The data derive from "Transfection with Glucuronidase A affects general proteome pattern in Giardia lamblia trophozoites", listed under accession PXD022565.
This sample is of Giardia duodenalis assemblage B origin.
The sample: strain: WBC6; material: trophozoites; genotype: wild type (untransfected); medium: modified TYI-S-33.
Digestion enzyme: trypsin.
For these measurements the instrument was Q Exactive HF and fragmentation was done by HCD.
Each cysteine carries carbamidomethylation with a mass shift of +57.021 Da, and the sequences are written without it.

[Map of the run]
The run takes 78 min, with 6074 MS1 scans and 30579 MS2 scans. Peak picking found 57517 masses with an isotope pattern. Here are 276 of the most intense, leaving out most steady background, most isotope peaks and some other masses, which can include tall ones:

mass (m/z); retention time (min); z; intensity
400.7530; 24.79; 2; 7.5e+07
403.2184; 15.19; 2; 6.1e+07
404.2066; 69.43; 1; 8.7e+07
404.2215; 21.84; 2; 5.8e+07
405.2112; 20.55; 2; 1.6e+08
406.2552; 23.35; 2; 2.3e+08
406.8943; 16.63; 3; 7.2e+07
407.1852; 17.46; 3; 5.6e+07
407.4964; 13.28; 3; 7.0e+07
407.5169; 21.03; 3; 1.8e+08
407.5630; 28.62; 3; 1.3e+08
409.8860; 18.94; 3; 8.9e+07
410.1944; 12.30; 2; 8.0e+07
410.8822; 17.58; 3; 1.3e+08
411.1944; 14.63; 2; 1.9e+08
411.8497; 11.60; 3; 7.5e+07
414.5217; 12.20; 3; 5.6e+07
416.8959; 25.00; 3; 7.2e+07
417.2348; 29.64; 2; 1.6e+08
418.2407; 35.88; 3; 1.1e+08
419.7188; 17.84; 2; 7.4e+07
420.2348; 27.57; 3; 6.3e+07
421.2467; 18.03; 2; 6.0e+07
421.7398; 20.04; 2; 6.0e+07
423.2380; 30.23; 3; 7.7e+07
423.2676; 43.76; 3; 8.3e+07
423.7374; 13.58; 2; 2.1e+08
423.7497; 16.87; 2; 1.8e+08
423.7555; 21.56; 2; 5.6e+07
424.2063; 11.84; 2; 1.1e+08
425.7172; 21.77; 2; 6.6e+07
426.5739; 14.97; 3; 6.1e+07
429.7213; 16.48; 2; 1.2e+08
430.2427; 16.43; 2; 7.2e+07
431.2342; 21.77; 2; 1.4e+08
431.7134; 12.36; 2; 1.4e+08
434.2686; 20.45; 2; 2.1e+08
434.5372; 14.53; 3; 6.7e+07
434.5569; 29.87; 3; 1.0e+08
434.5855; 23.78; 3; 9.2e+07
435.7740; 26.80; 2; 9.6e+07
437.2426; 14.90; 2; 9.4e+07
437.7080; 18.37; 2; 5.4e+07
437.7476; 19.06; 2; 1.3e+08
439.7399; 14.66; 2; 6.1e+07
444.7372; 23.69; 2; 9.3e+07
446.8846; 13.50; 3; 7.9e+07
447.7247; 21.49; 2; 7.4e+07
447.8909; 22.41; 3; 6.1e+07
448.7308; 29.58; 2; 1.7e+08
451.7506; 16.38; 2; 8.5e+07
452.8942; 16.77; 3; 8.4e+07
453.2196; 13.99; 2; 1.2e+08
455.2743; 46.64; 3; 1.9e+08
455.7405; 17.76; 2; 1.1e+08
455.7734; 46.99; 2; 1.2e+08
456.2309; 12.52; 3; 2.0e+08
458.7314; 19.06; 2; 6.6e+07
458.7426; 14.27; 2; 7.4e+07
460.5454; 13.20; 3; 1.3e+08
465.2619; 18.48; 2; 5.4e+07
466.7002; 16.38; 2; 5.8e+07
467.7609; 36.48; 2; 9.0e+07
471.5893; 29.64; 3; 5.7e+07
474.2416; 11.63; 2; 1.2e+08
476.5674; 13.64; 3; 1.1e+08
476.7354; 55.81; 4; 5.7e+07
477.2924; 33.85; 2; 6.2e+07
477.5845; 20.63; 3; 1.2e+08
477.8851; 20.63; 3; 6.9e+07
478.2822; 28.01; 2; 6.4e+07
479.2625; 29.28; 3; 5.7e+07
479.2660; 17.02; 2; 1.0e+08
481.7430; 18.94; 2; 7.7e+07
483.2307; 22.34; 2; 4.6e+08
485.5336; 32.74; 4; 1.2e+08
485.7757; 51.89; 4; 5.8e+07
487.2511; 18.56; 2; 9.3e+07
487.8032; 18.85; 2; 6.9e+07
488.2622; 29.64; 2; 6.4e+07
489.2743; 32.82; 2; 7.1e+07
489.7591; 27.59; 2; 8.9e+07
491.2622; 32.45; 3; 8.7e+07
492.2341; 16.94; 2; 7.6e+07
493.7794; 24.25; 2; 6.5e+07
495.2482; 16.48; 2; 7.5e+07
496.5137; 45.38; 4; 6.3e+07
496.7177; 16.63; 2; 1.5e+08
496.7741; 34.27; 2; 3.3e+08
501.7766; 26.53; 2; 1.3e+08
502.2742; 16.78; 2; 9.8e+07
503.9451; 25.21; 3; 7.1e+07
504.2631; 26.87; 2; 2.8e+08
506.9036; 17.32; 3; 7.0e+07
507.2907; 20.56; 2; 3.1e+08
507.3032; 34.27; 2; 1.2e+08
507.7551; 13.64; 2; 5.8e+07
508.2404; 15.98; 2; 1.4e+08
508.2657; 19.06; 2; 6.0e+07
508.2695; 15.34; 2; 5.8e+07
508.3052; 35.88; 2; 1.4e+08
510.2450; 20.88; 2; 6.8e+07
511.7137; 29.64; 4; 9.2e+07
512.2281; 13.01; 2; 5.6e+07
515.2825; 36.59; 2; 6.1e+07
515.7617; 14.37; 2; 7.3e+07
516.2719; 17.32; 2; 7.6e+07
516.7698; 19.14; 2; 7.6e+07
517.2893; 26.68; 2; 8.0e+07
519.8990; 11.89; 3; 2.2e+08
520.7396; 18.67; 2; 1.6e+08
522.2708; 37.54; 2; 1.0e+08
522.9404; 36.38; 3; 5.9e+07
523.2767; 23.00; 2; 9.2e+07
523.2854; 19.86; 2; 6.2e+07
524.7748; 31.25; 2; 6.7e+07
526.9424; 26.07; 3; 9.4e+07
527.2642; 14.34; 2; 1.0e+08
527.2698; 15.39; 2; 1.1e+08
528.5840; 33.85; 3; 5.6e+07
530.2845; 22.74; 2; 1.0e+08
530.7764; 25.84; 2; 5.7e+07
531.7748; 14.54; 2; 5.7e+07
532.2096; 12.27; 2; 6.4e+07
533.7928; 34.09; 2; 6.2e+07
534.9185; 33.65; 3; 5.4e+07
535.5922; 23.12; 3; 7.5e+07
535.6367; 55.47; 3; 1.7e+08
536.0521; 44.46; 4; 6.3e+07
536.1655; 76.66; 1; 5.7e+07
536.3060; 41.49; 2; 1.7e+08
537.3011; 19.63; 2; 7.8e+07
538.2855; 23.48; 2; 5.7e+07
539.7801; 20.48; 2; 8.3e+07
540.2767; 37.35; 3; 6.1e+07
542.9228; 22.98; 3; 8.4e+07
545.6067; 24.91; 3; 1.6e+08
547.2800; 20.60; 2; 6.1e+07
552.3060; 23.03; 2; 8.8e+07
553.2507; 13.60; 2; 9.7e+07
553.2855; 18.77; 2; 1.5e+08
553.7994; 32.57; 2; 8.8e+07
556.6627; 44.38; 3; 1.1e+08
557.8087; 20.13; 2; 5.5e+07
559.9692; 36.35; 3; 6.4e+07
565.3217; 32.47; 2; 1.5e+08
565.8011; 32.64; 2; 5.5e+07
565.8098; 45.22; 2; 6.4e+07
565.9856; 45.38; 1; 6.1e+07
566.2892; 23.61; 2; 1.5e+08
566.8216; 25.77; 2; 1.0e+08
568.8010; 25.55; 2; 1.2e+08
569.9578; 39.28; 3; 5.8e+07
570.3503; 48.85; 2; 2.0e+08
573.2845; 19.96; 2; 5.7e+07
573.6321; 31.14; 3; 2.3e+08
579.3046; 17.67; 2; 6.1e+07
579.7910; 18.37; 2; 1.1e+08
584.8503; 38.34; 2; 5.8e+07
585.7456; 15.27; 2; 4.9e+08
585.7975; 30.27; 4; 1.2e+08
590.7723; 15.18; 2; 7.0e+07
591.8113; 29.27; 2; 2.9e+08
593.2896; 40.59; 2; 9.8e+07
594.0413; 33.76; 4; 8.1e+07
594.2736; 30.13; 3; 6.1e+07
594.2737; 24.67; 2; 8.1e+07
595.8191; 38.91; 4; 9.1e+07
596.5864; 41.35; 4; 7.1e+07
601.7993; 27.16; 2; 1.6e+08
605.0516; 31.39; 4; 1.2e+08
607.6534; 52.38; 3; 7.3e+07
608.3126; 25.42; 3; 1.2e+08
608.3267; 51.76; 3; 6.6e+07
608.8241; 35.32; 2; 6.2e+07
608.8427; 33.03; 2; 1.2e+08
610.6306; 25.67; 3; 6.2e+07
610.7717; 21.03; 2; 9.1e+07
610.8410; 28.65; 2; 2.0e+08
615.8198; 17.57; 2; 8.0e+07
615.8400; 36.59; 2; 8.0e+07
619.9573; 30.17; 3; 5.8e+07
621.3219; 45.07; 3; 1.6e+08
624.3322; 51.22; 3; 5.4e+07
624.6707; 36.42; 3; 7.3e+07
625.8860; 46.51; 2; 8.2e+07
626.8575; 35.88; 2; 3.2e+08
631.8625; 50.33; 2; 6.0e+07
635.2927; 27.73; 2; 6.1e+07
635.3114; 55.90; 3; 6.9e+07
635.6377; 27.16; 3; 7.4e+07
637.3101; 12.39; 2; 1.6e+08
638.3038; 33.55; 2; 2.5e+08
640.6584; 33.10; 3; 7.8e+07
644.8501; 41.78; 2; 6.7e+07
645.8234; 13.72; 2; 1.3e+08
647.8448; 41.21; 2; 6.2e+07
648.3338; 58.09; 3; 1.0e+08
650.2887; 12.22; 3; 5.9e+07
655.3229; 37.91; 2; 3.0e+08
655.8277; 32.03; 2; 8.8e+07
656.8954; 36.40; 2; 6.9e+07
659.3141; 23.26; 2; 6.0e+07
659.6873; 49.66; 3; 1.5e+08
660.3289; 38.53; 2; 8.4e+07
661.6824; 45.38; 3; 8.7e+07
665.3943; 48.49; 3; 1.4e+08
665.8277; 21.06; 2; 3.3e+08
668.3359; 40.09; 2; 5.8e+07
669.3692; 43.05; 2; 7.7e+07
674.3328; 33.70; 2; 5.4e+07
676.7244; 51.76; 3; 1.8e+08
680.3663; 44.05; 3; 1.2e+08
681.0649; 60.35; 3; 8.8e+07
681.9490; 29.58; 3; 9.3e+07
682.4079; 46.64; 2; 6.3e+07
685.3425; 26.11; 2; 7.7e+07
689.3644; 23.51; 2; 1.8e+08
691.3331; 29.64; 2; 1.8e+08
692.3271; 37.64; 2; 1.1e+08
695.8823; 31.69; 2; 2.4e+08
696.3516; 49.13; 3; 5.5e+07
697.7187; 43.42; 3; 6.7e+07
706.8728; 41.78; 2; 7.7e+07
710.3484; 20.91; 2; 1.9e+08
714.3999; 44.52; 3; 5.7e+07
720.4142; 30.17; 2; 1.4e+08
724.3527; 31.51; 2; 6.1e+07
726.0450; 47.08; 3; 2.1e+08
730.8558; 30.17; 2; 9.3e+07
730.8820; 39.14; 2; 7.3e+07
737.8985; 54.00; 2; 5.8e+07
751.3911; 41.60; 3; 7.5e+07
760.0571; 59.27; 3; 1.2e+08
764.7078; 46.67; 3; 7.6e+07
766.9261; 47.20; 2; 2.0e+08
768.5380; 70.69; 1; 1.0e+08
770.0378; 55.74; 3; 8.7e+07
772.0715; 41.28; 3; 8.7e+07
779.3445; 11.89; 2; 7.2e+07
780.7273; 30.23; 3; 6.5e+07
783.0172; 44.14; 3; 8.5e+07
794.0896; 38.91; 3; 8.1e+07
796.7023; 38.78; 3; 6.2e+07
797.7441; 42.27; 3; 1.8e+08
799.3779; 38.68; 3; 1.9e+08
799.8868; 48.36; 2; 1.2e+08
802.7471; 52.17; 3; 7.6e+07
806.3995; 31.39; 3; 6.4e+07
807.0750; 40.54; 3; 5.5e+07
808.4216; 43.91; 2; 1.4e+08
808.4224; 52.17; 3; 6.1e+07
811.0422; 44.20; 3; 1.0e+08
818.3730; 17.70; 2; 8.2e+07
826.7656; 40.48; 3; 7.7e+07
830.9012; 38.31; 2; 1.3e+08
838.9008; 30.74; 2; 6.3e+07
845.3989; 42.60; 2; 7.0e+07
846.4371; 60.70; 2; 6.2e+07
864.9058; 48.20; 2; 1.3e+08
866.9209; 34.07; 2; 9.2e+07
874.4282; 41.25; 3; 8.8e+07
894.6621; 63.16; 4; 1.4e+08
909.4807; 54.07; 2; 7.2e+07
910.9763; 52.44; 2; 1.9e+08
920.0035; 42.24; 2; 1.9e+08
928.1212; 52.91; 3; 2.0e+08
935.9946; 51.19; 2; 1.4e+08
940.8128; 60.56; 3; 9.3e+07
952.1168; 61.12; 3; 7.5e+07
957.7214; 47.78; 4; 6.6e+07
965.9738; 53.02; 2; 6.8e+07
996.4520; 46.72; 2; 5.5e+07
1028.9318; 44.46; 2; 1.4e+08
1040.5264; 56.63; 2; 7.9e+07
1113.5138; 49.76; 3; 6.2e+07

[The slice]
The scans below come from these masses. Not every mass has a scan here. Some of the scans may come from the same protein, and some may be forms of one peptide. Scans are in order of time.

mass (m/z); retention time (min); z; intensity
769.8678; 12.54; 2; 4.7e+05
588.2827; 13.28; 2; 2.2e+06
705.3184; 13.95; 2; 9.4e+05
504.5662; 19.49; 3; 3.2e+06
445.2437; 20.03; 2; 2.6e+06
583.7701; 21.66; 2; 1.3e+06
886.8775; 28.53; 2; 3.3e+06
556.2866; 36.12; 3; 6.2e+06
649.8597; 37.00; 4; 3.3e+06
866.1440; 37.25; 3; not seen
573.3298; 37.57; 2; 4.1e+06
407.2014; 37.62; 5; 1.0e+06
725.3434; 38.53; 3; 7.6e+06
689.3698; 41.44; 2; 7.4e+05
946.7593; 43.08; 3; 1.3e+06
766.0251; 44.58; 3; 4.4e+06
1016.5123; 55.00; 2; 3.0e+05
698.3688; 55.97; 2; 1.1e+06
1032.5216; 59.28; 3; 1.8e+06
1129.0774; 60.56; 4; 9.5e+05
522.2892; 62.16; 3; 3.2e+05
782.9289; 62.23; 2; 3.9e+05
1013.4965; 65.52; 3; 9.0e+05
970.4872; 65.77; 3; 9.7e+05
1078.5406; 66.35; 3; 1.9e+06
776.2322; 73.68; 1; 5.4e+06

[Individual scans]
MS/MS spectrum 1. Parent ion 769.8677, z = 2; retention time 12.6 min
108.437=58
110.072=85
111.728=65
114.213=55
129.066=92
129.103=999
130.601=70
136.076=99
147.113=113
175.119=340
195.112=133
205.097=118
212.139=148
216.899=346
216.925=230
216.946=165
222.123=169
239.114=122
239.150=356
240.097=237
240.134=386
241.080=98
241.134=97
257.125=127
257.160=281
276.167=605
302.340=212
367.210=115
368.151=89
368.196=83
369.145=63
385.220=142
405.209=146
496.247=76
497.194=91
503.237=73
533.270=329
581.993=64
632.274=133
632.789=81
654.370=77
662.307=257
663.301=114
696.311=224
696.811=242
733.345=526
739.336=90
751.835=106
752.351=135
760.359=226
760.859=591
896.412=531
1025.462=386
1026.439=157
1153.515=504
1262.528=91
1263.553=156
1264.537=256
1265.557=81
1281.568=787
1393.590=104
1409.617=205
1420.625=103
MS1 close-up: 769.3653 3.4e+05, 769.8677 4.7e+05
Suggested sequence: KQQQEYAEQETR with an M+1 precursor
Estimated confidence: confident
From: Liver stage antigen-like protein/ PX domain (QR46_0872, A0A132NYC9)
Explained peaks: immonium Y at 136.076, y1 at 175.119, b2-H2O at 239.150, b2-NH3 at 240.134, QQ internal at 257.125, b2 at 257.160, y2 at 276.167, b3-H2O at 367.210, b3-NH3 at 368.196, b3 at 385.220, y3 at 405.209, b4-NH3 at 496.247, b8^2+ at 503.237, y4 at 533.270, y10-H2O^2+ at 632.274, y5 at 662.307, y11-H2O^2+ at 696.311, y11-NH3^2+ at 696.811, y6 at 733.345, p-H2O^2+ at 760.359, p-NH3^2+ at 760.859, y7 at 896.412, y8 at 1025.462, y9 at 1153.515, y10-H2O at 1263.553, y10-NH3 at 1264.537, y10 at 1281.568, y11 at 1409.617

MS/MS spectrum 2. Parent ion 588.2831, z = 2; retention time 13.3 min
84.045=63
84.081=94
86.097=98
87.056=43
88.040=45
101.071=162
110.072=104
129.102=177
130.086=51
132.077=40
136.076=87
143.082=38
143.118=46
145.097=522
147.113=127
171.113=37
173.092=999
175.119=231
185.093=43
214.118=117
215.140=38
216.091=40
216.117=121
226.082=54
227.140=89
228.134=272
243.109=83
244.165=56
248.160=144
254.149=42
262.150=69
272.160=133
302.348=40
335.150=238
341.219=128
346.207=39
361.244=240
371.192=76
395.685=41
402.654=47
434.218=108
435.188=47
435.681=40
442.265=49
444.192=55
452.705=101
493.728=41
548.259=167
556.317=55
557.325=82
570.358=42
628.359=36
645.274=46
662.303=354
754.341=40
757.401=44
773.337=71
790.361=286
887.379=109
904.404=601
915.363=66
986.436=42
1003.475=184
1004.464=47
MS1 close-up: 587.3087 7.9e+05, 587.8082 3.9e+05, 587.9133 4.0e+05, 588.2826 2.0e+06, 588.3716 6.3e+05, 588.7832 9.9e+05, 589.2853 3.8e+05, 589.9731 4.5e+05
Suggested sequence: TAVNQNNVCR
Estimated confidence: confident
From: Protein DPCD (QR46_1350, A0A132NX25)
Explained peaks: immonium Q-NH3 at 84.045, immonium N at 87.056, immonium Q at 101.071, AV-CO internal at 143.118, a2 at 145.097, AV internal at 171.113, b2 at 173.092, y1 at 175.119, VN internal at 214.118, NQ internal at 243.109, a3 at 244.165, b3-H2O at 254.149, b3 at 272.160, y2 at 335.150, y6^2+ at 395.685, y3 at 434.218, y7-NH3^2+ at 444.192, y7^2+ at 452.705, y8-NH3^2+ at 493.728, y4 at 548.259, y5-NH3 at 645.274, y5 at 662.303, y6-NH3 at 773.337, y6 at 790.361, y7-NH3 at 887.379, y7 at 904.404, y8 at 1003.475

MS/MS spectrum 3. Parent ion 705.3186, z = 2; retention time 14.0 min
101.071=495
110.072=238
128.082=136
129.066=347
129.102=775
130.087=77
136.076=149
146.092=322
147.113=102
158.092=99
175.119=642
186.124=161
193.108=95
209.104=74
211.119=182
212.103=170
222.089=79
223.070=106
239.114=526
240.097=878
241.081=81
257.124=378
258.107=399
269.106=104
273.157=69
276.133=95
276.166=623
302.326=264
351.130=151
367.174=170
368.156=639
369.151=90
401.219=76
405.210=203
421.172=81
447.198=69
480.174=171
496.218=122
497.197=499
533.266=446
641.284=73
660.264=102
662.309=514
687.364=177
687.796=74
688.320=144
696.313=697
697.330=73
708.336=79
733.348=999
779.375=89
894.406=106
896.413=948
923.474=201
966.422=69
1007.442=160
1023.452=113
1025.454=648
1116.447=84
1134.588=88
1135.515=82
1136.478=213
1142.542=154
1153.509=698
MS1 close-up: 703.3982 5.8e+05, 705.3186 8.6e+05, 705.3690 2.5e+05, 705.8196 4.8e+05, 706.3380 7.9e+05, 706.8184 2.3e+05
Suggested sequence: QQQEYAEQETR
Estimated confidence: confident
From: Liver stage antigen-like protein/ PX domain (QR46_0872, A0A132NYC9)
Explained peaks: a1 at 101.071, immonium Y at 136.076, y1-NH3 at 158.092, y1 at 175.119, b2-H2O at 239.114, b2-NH3 at 240.097, b2 at 257.124, QE internal at 258.107, y2 at 276.166, y6^2+ at 367.174, b3-NH3 at 368.156, y3 at 405.210, QEY internal at 421.172, b4-H2O at 496.218, b4-NH3 at 497.197, y4 at 533.266, y10^2+ at 641.284, b5-NH3 at 660.264, y5 at 662.309, p-H2O^2+ at 696.313, y6 at 733.348, y7 at 896.413, y8-H2O at 1007.442, y8 at 1025.454, b9-H2O at 1116.447, y9-NH3 at 1136.478, y9 at 1153.509

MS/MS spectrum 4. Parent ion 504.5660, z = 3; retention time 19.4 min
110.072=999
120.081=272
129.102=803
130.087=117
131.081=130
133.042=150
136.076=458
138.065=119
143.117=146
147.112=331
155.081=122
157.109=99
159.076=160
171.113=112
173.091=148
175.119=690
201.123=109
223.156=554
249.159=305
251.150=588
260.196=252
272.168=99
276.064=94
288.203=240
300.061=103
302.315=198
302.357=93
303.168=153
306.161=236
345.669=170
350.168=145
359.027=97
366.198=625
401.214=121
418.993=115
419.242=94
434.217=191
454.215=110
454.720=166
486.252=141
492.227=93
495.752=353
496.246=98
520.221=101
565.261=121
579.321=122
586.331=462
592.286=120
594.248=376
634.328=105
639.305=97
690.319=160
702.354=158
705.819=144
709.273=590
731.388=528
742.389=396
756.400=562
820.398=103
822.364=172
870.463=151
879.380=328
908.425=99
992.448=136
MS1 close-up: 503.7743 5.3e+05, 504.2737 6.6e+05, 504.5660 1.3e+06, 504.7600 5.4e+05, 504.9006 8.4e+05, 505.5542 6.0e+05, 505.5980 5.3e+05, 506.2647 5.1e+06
Suggested sequence: TGSHHLGIDCMQR
Estimated confidence: confident
Explained peaks: immonium H at 110.072, a2 at 131.081, immonium C(cam) at 133.042, y1-H2O at 157.109, b2 at 159.076, y1 at 175.119, b7^2+ at 345.669, y3 at 434.217, a5 at 492.227, b5 at 520.221, y9^2+ at 565.261, y4 at 594.248, b7 at 690.319, y12^2+ at 705.819, y5 at 709.273, y6 at 822.364, y7 at 879.380, y8 at 992.448

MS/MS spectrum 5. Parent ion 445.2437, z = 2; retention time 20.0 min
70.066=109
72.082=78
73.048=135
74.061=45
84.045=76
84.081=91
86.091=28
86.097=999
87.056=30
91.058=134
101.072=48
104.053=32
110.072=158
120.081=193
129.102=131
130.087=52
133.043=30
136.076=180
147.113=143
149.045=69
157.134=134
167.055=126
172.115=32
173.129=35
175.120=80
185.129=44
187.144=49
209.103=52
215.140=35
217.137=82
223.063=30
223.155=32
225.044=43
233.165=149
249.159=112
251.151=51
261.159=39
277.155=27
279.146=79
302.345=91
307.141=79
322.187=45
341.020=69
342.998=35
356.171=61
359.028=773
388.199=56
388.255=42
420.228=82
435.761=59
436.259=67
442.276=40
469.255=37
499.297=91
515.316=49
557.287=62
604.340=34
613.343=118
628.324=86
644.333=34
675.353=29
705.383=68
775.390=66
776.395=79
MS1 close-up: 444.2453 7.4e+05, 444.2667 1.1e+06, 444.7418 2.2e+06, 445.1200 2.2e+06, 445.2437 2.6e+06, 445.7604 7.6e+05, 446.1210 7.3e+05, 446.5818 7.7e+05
Suggested sequence: IFAHLCK with an M+1 precursor
Estimated confidence: probable
Close rivals: LTCPTGLK, unlikely
Explained peaks (first sequence): immonium K-NH3 at 84.081, immonium L/I at 86.097, immonium H at 110.072, immonium F at 120.081, y1-H2O at 129.102, y1-NH3 at 130.087, immonium C(cam) at 133.043, y1 at 147.113, a2 at 233.165, b2 at 261.159, y4^2+ at 279.146, y2 at 307.141, AHL internal at 322.187, FAH internal at 356.171, y6^2+ at 388.199, y3 at 420.228, b4 at 469.255, y4 at 557.287, y5 at 628.324, y6 at 775.390, y6 isotope at 776.395

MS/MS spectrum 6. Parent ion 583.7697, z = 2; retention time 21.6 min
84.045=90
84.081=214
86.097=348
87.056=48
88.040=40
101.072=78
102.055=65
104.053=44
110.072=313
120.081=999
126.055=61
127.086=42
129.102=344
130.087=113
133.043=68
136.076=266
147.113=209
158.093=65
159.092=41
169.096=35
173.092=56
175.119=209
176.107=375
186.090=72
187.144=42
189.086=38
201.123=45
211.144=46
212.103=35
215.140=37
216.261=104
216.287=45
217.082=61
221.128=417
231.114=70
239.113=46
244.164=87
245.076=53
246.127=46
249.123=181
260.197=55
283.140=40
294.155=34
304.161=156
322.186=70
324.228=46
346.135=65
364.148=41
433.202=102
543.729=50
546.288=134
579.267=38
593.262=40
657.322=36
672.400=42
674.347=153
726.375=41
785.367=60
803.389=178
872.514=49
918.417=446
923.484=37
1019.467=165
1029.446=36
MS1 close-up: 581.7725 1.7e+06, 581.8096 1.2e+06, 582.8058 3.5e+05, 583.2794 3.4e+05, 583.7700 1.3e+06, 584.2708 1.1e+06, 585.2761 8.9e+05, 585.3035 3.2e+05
Suggested sequence: FTDEQLEER
Estimated confidence: confident
From: Liver stage antigen-like protein/ PX domain (QR46_0872, A0A132NYC9)
Explained peaks: immonium E-H2O at 84.045, immonium L/I at 86.097, immonium D at 88.040, immonium Q at 101.072, immonium E at 102.055, immonium F at 120.081, y1-NH3 at 158.093, y1 at 175.119, TD-CO internal at 189.086, TD internal at 217.082, a2 at 221.128, b2-H2O at 231.114, DE internal at 245.076, b2 at 249.123, y2 at 304.161, b3 at 364.148, y3 at 433.202, y4 at 546.288, y5-NH3 at 657.322, y5 at 674.347, y6 at 803.389, y7 at 918.417, y8 at 1019.467

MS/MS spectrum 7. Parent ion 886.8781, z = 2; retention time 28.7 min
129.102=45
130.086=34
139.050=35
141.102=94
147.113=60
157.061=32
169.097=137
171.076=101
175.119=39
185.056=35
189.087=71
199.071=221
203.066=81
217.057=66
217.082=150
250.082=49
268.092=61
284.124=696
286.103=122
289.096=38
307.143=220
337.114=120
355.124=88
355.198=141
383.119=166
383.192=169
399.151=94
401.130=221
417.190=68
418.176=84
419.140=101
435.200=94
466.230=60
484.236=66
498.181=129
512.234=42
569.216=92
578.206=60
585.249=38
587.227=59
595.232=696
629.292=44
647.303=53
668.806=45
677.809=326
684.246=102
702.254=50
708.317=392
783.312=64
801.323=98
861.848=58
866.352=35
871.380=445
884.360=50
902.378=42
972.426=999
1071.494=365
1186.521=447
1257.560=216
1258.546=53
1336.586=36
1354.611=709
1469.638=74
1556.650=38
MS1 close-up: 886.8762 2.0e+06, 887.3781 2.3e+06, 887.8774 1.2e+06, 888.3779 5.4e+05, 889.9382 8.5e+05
Suggested sequence: ESSDPADVTYICQCK
Estimated confidence: confident
Explained peaks: y1-H2O at 129.102, y1-NH3 at 130.086, PA-CO internal at 141.102, y1 at 147.113, PA internal at 169.097, SD-H2O internal at 185.056, a2 at 189.087, b2-H2O at 199.071, SD internal at 203.066, b2 at 217.082, DPA internal at 284.124, b3-H2O at 286.103, CQ internal at 289.096, y2 at 307.143, PADV internal at 383.192, DPAD internal at 399.151, b4-H2O at 401.130, y3-H2O at 417.190, y3-NH3 at 418.176, b4 at 419.140, y3 at 435.200, PADVT internal at 484.236, b5-H2O at 498.181, b6-H2O at 569.216, y4-NH3 at 578.206, y9-NH3^2+ at 585.249, b6 at 587.227, y4 at 595.232, PADVTY internal at 647.303, y11-H2O^2+ at 668.806, y11^2+ at 677.809, b7-H2O at 684.246, b7 at 702.254, y5 at 708.317, b8-H2O at 783.312, b8 at 801.323, y6 at 871.380, b9-H2O at 884.360, b9 at 902.378, y7 at 972.426, y8 at 1071.494, y9 at 1186.521, y10 at 1257.560, y11 at 1354.611, y12 at 1469.638

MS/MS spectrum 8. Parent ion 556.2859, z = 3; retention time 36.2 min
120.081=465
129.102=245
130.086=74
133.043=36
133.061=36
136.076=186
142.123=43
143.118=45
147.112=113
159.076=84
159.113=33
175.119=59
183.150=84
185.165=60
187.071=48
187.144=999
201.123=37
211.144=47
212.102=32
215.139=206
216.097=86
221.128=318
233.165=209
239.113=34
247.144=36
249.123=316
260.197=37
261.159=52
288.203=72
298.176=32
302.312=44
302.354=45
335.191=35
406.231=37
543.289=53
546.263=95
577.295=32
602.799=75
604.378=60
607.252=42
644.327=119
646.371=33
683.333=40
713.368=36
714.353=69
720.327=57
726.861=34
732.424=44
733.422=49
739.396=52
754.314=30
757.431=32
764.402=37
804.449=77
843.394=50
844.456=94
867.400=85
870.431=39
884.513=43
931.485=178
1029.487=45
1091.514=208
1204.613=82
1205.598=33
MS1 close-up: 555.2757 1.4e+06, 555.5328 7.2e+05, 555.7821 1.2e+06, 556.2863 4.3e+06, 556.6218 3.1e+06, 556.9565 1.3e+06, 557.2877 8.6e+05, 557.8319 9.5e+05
Suggested sequence: TITFICSSITHATSK
Estimated confidence: confident
Explained peaks: immonium F at 120.081, y1-H2O at 129.102, y1-NH3 at 130.086, immonium C(cam) at 133.043, y1 at 147.112, a2 at 187.144, SI internal at 201.123, b2 at 215.139, TF-CO internal at 221.128, FI-CO internal at 233.165, TH internal at 239.113, TF internal at 249.123, FI internal at 261.159, b3-H2O at 298.176, y3 at 335.191, y4 at 406.231, y5 at 543.289, y10^2+ at 546.263, y11^2+ at 602.799, y6 at 644.327, y13^2+ at 726.861, y7-H2O at 739.396, y7 at 757.431, y8 at 844.456, y9 at 931.485, y10 at 1091.514, y11 at 1204.613

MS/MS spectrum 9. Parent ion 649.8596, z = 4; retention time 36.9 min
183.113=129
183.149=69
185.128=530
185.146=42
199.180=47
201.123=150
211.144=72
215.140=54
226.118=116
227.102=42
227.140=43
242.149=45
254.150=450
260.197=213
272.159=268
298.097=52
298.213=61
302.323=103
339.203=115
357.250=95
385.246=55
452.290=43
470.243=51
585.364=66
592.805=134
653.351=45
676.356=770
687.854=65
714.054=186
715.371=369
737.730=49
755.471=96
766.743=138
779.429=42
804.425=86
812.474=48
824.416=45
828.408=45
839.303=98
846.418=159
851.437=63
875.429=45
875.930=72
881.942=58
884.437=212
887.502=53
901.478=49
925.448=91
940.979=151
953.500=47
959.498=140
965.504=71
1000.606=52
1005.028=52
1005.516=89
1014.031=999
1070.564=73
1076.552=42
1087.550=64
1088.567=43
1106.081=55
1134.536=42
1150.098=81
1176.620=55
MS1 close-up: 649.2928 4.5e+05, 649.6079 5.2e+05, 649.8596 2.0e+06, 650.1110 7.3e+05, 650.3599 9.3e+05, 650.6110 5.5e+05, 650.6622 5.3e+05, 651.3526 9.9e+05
Suggested sequence: AILSALPENERPKPGQQIYTEIK with an M+1 precursor
Estimated confidence: probable
Explained peaks: LS-H2O internal at 183.113, LP-CO internal at 183.149, b2 at 185.128, LS internal at 201.123, LP internal at 211.144, PE internal at 227.102, QI internal at 242.149, LSA-H2O internal at 254.150, y2 at 260.197, LSA internal at 272.159, b3 at 298.213, a4 at 357.250, b4 at 385.246, y5 at 653.351, y17^3+ at 676.356, y18^3+ at 714.054, y19^3+ at 737.730, y20^3+ at 766.743, y13^2+ at 779.429, y21^3+ at 804.425, y16^2+ at 965.504, y17-H2O^2+ at 1005.028, y8-NH3 at 1005.516, y17^2+ at 1014.031, y18^2+ at 1070.564, y19^2+ at 1106.081, y10 at 1176.620

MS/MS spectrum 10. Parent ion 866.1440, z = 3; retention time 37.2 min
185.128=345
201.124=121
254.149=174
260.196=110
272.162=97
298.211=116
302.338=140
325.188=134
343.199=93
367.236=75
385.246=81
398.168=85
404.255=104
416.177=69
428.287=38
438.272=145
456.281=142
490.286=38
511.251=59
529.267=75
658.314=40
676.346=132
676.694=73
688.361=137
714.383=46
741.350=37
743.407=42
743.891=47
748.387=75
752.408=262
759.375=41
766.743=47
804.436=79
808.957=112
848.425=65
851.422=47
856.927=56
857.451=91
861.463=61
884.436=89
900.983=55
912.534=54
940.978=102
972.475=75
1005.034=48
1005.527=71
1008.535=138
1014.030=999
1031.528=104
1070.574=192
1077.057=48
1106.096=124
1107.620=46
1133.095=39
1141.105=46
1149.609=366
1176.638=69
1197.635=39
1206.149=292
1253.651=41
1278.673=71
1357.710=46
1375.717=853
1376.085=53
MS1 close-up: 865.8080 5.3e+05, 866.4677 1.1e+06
Suggested sequence: AILSALPENERPKPGQQIYTEIK with an M+1 precursor
Estimated confidence: probable
Explained peaks: b2 at 185.128, LS internal at 201.124, LSA-H2O internal at 254.149, y2 at 260.196, LSA internal at 272.162, b3 at 298.211, b4-H2O at 367.236, b4 at 385.246, a5 at 428.287, b5-H2O at 438.272, b5 at 456.281, y4 at 490.286, y20^3+ at 766.743, y21^3+ at 804.436, y15^2+ at 900.983, y17-H2O^2+ at 1005.034, y8-NH3 at 1005.527, y17^2+ at 1014.030, y18^2+ at 1070.574, y19^2+ at 1106.096, y20^2+ at 1149.609, y21-NH3^2+ at 1197.635, y21^2+ at 1206.149

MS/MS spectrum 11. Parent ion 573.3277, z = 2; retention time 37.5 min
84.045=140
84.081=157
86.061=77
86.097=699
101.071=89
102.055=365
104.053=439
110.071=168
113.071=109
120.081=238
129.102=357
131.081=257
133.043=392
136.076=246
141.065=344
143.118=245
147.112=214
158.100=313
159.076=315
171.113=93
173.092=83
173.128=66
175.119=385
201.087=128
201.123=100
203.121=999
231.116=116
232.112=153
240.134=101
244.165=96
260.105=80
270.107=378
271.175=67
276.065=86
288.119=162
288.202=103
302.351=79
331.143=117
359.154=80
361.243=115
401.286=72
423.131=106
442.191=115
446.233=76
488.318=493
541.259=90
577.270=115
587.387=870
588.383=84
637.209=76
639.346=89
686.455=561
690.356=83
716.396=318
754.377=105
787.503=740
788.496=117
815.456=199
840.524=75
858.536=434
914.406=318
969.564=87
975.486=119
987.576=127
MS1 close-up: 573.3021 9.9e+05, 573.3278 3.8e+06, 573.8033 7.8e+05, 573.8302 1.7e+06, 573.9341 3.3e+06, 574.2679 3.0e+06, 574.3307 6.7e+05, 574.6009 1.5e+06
Suggested sequence: GTEATVVSILR
Estimated confidence: confident
Explained peaks: immonium E-H2O at 84.045, immonium L/I at 86.097, immonium E at 102.055, a2 at 131.081, b2-H2O at 141.065, b2 at 159.076, AT internal at 173.092, TV-CO internal at 173.128, y1 at 175.119, EA internal at 201.087, TV internal at 201.123, b3-H2O at 270.107, y2-NH3 at 271.175, b3 at 288.119, y2 at 288.202, b4 at 359.154, y3 at 401.286, b5-H2O at 442.191, y4 at 488.318, b6-H2O at 541.259, y5 at 587.387, y6 at 686.455, y7 at 787.503, y8-H2O at 840.524, y8 at 858.536, y9-H2O at 969.564, y9 at 987.576

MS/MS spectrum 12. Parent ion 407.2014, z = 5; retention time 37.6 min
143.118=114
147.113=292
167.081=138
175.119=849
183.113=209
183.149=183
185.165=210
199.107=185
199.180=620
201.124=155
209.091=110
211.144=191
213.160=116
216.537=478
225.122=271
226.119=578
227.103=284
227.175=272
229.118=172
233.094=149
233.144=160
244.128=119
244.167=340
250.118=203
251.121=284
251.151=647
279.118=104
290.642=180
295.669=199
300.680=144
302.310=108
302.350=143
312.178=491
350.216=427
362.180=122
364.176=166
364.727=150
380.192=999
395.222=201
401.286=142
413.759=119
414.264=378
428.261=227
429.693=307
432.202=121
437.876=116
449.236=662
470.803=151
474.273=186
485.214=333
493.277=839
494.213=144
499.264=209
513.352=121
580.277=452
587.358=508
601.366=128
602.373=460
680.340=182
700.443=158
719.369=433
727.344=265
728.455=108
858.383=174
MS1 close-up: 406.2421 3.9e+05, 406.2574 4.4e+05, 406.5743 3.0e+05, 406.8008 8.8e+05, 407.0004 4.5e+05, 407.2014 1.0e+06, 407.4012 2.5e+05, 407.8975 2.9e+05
Suggested sequence: LHELPEPQVEMFMHHR with an M+2 precursor
Estimated confidence: confident
Explained peaks: y1 at 175.119, LP-CO internal at 183.149, PE-CO internal at 199.107, VE-CO internal at 201.124, PE-H2O internal at 209.091, LP internal at 211.144, y3^2+ at 225.122, PQ internal at 226.119, PE internal at 227.103, VE internal at 229.118, MF-CO internal at 251.121, b2 at 251.151, MF internal at 279.118, y4^2+ at 290.642, b5^2+ at 295.669, y2 at 312.178, b3-H2O at 362.180, y5^2+ at 364.176, b3 at 380.192, y6^2+ at 429.693, y10^3+ at 437.876, y3 at 449.236, y7-H2O^2+ at 485.214, b4 at 493.277, y7^2+ at 494.213, y4 at 580.277, b6 at 719.369, y5 at 727.344, y6 at 858.383

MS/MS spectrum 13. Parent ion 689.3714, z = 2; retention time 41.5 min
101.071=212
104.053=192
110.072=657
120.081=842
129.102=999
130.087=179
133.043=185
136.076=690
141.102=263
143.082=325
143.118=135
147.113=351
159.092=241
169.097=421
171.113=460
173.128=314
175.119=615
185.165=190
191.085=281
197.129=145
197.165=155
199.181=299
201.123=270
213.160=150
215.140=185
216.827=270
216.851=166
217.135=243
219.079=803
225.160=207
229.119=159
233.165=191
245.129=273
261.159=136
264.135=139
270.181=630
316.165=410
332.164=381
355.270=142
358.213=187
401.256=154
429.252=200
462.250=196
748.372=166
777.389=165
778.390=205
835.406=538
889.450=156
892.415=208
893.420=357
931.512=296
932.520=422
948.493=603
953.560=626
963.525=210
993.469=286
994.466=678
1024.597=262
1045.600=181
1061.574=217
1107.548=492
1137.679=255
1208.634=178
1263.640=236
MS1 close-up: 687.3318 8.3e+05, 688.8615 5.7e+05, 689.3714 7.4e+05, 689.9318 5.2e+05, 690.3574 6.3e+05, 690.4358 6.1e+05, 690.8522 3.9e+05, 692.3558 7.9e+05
Suggested sequence: IGVLTDTVDTWR with an M+2 precursor
Estimated confidence: probable
Explained peaks: a2 at 143.118, immonium W at 159.092, b2 at 171.113, y1 at 175.119, b3 at 270.181, y3 at 462.250, y6 at 777.389, y6 isotope at 778.390, y7 at 892.415, y7 isotope at 893.420, y8 at 993.469, y8 isotope at 994.466
Likely also present: APFILSCTALQR (2+), giving b2 at 169.097, b3 at 316.165, b4 at 429.252, y6 at 748.372, y7 at 835.406, y8 at 948.493, y9 at 1061.574

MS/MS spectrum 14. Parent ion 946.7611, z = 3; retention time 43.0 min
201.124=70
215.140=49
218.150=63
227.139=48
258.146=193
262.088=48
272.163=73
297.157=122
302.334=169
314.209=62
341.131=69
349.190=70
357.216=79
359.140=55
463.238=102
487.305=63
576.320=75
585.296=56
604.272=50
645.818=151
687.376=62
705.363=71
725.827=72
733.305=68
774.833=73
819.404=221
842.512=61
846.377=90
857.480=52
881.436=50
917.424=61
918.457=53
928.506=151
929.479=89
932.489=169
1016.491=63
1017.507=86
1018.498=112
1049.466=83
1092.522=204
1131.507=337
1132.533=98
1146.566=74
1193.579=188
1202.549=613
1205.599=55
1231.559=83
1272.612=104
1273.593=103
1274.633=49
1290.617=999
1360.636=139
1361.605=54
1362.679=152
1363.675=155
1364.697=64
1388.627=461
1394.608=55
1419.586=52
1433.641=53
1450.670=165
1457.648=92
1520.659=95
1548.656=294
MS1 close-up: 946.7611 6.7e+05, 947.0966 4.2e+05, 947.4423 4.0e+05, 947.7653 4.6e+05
Suggested sequence: SGIVVDRCEDAWCPTCINELNMAK
Estimated confidence: confident
Explained peaks: y2-NH3 at 201.124, y2 at 218.150, b3 at 258.146, TC internal at 262.088, CPT-H2O internal at 341.131, y3 at 349.190, b4 at 357.216, CPT internal at 359.140, y4 at 463.238, y5 at 576.320, y11^2+ at 645.818, y6 at 705.363, y12^2+ at 725.827, b13^2+ at 774.833, y7 at 819.404, y8 at 932.489, b9 at 1016.491, y9 at 1092.522, b10 at 1131.507, y10 at 1193.579, b11 at 1202.549, y11-H2O at 1272.612, y11-NH3 at 1273.593, y11 at 1290.617, a12 at 1360.636, b12 at 1388.627, y12-NH3 at 1433.641, y12 at 1450.670, a13 at 1520.659, b13 at 1548.656

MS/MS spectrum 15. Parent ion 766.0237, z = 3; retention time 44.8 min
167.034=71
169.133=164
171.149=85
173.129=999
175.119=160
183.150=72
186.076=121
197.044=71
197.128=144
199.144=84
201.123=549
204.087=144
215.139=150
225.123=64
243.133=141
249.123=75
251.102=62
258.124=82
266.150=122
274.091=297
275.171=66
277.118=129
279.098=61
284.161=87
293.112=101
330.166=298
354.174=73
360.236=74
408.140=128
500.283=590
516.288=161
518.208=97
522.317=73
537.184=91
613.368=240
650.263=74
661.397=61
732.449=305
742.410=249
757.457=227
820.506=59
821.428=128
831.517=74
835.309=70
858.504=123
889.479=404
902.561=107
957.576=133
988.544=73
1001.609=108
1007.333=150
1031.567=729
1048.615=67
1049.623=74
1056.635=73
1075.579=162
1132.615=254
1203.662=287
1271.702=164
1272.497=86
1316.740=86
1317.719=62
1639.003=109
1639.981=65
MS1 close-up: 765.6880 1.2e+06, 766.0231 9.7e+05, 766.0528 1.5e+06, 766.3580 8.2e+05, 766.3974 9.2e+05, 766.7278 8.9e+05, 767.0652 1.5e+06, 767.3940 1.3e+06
Suggested sequence: unassigned

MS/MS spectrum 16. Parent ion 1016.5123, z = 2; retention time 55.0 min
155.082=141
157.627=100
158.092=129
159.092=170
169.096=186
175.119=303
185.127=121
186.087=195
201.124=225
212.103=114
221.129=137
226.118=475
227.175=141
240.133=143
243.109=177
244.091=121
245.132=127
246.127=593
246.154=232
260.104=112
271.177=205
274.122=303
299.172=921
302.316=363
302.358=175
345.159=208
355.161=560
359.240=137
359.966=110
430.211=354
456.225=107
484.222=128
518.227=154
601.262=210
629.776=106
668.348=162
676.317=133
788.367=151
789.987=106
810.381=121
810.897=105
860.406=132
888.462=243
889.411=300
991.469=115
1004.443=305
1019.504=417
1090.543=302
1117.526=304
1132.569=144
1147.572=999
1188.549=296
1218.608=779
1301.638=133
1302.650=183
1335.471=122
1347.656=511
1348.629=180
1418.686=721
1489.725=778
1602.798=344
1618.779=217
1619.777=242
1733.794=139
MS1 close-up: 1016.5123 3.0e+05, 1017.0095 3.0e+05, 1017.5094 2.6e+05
Suggested sequence: NALMIAAEAGAMNACLALAR
Estimated confidence: confident
Explained peaks: a2 at 158.092, y1 at 175.119, AL internal at 185.127, b2 at 186.087, LM internal at 245.132, CL-CO internal at 246.127, y2 at 246.154, GAM internal at 260.104, a3 at 271.177, CL internal at 274.122, b3 at 299.172, ACL internal at 345.159, y3 at 359.240, b4 at 430.211, b7-NH3 at 668.348, y8 at 888.462, y9 at 1019.504, y10 at 1090.543, y11 at 1147.572, y12 at 1218.608, y13 at 1347.656, y14 at 1418.686, y15 at 1489.725, y16 at 1602.798

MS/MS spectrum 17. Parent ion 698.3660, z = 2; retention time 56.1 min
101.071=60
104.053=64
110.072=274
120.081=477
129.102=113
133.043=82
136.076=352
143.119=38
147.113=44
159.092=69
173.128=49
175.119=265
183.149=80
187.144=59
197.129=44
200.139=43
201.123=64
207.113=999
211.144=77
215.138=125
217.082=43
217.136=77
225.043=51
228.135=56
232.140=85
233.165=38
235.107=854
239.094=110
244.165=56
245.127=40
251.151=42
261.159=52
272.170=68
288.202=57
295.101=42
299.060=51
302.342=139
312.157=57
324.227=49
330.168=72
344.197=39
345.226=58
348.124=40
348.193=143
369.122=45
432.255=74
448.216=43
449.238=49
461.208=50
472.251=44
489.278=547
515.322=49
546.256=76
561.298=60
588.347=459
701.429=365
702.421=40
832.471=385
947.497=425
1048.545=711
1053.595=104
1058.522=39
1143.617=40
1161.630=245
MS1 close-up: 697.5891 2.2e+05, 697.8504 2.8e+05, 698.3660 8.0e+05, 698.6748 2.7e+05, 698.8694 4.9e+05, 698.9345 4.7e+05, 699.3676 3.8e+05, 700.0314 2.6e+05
Suggested sequence: SFLTDMLVGSGLR
Estimated confidence: confident
Explained peaks: immonium M at 104.053, immonium F at 120.081, y1 at 175.119, LT-CO internal at 187.144, LT-H2O internal at 197.129, a2 at 207.113, LT internal at 215.138, TD internal at 217.082, FL-CO internal at 233.165, b2 at 235.107, FL internal at 261.159, y2 at 288.202, LTD-H2O internal at 312.157, LTD internal at 330.168, y3 at 345.226, TDM internal at 348.124, b3 at 348.193, y4 at 432.255, b4 at 449.238, LTDM internal at 461.208, y5-NH3 at 472.251, y5 at 489.278, b5-H2O at 546.256, y6 at 588.347, y7 at 701.429, y8 at 832.471, y9 at 947.497, y10 at 1048.545, y11-H2O at 1143.617, y11 at 1161.630

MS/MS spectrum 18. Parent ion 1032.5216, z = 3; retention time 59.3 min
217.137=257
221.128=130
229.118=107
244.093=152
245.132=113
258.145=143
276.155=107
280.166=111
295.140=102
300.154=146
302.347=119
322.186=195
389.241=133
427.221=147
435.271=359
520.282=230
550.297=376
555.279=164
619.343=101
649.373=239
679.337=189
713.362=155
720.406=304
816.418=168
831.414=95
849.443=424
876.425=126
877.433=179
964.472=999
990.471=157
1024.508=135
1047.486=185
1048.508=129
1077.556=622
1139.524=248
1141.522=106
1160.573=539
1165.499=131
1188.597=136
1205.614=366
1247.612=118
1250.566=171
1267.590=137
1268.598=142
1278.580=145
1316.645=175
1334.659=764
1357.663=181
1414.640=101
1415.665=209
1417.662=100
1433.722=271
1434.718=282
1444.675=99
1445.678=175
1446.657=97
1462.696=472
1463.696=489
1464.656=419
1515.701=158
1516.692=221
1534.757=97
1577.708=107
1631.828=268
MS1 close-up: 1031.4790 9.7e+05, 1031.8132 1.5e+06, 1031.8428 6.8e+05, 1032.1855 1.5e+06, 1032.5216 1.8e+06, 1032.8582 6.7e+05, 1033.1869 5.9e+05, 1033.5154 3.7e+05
Suggested sequence: GIEYLHYNGISTNPTVEQIDEAVDLFR with an M+2 precursor
Estimated confidence: probable
Close rivals: GIEYLHYNGISTN[+0.9840]PTVEQIDEAVDLFR with an M+1 precursor, unlikely
Explained peaks (first sequence): VE internal at 229.118, GIS internal at 258.145, b3 at 300.154, y2 at 322.186, PTVE internal at 427.221, y3 at 435.271, y4 at 550.297, PTVEQ internal at 555.279, y5 at 649.373, b6 at 713.362, y6 at 720.406, y14^2+ at 816.418, y7 at 849.443, b7 at 876.425, b7 isotope at 877.433, y8 at 964.472, b8 at 990.471, b9 at 1047.486, y9 at 1077.556, b10 at 1160.573, y10-NH3 at 1188.597, y10 at 1205.614, b11 at 1247.612, y11-H2O at 1316.645, y11 at 1334.659, y12 at 1433.722, y12 isotope at 1434.718, b13-H2O at 1444.675, b13-NH3 at 1445.678, b13 at 1462.696, b13 isotope at 1463.696, y14 at 1631.828

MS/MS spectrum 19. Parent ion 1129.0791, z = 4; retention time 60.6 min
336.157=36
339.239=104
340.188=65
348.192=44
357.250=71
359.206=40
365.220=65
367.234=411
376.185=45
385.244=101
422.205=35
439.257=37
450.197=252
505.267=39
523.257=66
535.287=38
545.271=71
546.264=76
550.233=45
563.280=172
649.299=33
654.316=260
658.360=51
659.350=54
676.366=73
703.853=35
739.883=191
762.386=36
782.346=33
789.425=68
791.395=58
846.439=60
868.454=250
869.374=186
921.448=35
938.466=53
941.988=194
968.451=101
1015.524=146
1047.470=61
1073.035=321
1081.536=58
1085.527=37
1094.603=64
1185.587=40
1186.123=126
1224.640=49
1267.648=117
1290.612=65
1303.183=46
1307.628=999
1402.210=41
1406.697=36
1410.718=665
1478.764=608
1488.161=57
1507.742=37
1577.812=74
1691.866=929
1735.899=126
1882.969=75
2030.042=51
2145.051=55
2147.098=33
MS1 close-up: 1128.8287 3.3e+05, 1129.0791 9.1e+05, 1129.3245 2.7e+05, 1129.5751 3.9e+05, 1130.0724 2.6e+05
Suggested sequence: unknown

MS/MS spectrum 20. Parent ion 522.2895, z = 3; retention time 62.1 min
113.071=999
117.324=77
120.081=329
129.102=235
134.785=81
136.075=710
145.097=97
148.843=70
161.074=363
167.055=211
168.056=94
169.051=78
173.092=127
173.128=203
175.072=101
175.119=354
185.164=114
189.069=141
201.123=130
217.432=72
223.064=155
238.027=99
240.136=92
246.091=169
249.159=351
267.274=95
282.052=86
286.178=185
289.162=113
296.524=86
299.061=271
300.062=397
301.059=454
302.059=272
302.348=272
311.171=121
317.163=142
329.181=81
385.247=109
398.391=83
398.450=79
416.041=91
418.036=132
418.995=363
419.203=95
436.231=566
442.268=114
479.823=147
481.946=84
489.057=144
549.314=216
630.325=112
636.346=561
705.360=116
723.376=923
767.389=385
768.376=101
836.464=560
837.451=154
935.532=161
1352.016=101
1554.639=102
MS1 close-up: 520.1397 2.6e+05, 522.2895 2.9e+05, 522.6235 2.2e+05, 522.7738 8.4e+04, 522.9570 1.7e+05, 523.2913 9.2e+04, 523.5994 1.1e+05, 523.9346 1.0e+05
Suggested sequence: GMGVTALVISSIFNR
Estimated confidence: confident
Explained peaks: immonium F at 120.081, a2 at 161.074, y1 at 175.119, b2 at 189.069, b3 at 246.091, TAL internal at 286.178, y2 at 289.162, GVTA internal at 329.181, VTAL internal at 385.247, y3-NH3 at 419.203, y3 at 436.231, y4 at 549.314, b7 at 630.325, y5 at 636.346, y6-H2O at 705.360, y6 at 723.376, y7 at 836.464, y8 at 935.532

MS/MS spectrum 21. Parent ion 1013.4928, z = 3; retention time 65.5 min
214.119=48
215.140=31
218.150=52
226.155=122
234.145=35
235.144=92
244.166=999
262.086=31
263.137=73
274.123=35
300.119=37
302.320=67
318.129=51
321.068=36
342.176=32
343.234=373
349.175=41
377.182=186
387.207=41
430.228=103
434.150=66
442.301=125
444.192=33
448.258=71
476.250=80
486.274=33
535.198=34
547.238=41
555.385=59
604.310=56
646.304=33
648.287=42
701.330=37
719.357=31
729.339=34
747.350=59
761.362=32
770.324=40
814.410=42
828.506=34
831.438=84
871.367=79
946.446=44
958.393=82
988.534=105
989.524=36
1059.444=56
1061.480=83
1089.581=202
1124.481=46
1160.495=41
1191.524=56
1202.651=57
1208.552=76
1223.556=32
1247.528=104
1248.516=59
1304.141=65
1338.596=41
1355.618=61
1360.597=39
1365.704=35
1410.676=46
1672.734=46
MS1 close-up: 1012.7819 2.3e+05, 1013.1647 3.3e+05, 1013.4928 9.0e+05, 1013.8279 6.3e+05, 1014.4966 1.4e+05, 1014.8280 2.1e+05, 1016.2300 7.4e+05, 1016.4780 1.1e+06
Suggested sequence: YVNVQNLDDFFTTDYLTCCLIVVPK with an M+1 precursor
Estimated confidence: confident
Explained peaks: VN internal at 214.119, LT internal at 215.140, y2-H2O at 226.155, a2 at 235.144, y2 at 244.166, TC internal at 262.086, b2 at 263.137, CL internal at 274.123, TTD-H2O internal at 300.119, TTD internal at 318.129, CC internal at 321.068, NVQ internal at 342.176, y3 at 343.234, b3 at 377.182, CLI internal at 387.207, CCL internal at 434.150, y4 at 442.301, b4 at 476.250, CLIV internal at 486.274, LTCC internal at 535.198, CCLI internal at 547.238, y5 at 555.385, b5 at 604.310, b6-NH3 at 701.330, b7-NH3 at 814.410, y7 at 828.506, b7 at 831.438, b8 at 946.446, y8 at 988.534, b9 at 1061.480, y9 at 1089.581, b10-NH3 at 1191.524, y10 at 1202.651, b10 at 1208.552, b11-NH3 at 1338.596, b11 at 1355.618, y11 at 1365.704, b14 at 1672.734

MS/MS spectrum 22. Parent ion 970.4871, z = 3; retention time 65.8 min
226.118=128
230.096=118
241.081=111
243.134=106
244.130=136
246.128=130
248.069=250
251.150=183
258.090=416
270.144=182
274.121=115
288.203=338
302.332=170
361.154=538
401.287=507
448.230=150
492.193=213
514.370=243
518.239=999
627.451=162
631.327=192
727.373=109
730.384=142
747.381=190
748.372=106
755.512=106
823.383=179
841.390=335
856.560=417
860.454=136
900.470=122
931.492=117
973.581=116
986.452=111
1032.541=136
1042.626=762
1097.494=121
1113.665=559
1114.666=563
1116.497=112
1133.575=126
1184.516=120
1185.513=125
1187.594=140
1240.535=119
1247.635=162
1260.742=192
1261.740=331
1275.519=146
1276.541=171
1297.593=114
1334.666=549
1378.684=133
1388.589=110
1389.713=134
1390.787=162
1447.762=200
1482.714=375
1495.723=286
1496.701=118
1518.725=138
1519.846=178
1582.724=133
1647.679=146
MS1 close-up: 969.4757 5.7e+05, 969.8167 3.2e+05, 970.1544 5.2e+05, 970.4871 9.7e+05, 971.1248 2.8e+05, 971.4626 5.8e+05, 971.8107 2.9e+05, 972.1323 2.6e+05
Suggested sequence: IHTVFEDGSECIEEFAADTQLLLLR with an M+3 precursor
Estimated confidence: confident
From: Protein DPCD (QR46_1350, A0A132NX25)
Explained peaks: b2 at 251.150, y2 at 288.203, y3 at 401.287, y4 at 514.370, y5 at 627.451, b6 at 727.373, y6 at 755.512, y7 at 856.560, b9 at 986.452, y9 at 1042.626, b10-H2O at 1097.494, y10 at 1113.665, y10 isotope at 1114.666, y11 at 1260.742, y11 isotope at 1261.740, b11 at 1275.519, b12 at 1388.589

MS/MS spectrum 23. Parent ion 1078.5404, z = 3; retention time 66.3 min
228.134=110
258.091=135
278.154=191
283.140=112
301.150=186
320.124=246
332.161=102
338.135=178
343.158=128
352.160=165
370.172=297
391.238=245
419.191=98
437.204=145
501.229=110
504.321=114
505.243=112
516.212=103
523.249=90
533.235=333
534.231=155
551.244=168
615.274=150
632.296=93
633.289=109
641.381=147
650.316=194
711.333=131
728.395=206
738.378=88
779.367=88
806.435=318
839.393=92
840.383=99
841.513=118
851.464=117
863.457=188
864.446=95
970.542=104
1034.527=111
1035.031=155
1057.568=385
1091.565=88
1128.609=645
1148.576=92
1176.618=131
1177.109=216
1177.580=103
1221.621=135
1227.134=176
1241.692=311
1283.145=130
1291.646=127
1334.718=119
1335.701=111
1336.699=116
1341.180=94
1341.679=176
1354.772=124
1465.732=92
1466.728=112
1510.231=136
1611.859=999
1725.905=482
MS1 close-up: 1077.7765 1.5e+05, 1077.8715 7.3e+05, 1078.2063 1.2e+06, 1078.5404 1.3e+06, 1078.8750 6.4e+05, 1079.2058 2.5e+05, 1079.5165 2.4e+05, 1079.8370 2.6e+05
Suggested sequence: NVSSYVETGNIDNINPCLIASELSHIIMK with an M+2 precursor
Estimated confidence: probable
Explained peaks: NI internal at 228.134, PC internal at 258.091, y2 at 278.154, b3-H2O at 283.140, b3 at 301.150, SSY-H2O internal at 320.124, SSY internal at 338.135, b4-H2O at 370.172, y3 at 391.238, VSSY internal at 437.204, y4 at 504.321, a5 at 523.249, b5-H2O at 533.235, b5 at 551.244, b6-H2O at 632.296, b6-NH3 at 633.289, y5 at 641.381, b6 at 650.316, b7 at 779.367, y14^2+ at 806.435, y15^2+ at 863.457, y8 at 970.542, y18^2+ at 1034.527, y18^2+ isotope at 1035.031, y9 at 1057.568, y10 at 1128.609, y21^2+ at 1176.618, y22^2+ at 1227.134, y11 at 1241.692, y23-NH3^2+ at 1283.145, y23^2+ at 1291.646, y24^2+ at 1341.180, y24^2+ isotope at 1341.679, y12 at 1354.772, y14 at 1611.859, y15 at 1725.905

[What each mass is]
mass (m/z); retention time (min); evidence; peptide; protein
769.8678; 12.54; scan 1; KQQQEYAEQETR with an M+1 precursor; Liver stage antigen-like protein/ PX domain (A0A132NYC9)
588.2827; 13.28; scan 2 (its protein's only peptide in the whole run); TAVNQNNVCR; Protein DPCD (A0A132NX25) (rests on one peptide)
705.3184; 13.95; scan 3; QQQEYAEQETR; Liver stage antigen-like protein/ PX domain (A0A132NYC9)
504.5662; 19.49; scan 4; TGSHHLGIDCMQR; -
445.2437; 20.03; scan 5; IFAHLCK with an M+1 precursor; -
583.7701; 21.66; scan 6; FTDEQLEER; Liver stage antigen-like protein/ PX domain (A0A132NYC9)
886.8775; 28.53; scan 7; ESSDPADVTYICQCK; -
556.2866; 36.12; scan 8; TITFICSSITHATSK; -
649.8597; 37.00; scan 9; AILSALPENERPKPGQQIYTEIK with an M+1 precursor; -
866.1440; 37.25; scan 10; AILSALPENERPKPGQQIYTEIK with an M+1 precursor; -
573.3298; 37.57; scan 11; GTEATVVSILR; -
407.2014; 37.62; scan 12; LHELPEPQVEMFMHHR with an M+2 precursor; -
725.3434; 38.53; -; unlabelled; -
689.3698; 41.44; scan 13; IGVLTDTVDTWR with an M+2 precursor; -
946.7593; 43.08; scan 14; SGIVVDRCEDAWCPTCINELNMAK; -
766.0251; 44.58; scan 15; unlabelled; -
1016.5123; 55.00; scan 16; NALMIAAEAGAMNACLALAR; -
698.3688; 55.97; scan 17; SFLTDMLVGSGLR; -
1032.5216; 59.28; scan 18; GIEYLHYNGISTNPTVEQIDEAVDLFR with an M+2 precursor; -
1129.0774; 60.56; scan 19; unlabelled; -
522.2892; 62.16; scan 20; GMGVTALVISSIFNR; -
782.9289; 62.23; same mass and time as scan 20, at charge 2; GMGVTALVISSIFNR; -
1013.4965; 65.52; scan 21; YVNVQNLDDFFTTDYLTCCLIVVPK with an M+1 precursor; -
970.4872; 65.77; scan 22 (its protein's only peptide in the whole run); IHTVFEDGSECIEEFAADTQLLLLR with an M+3 precursor; Protein DPCD (A0A132NX25) (rests on one peptide)
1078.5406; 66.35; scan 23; NVSSYVETGNIDNINPCLIASELSHIIMK with an M+2 precursor; -
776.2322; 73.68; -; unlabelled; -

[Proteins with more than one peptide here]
- Scans 1, 3 and 6: 3 peptides of Liver stage antigen-like protein/ PX domain (QR46_0872, A0A132NYC9). These scans cover residues 1020-1031 and 1727-1735 of its 1775 residues.
- Scans 2 and 22: 2 peptides of Protein DPCD (QR46_1350, A0A132NX25). These scans cover residues 10-44 of its 193 residues.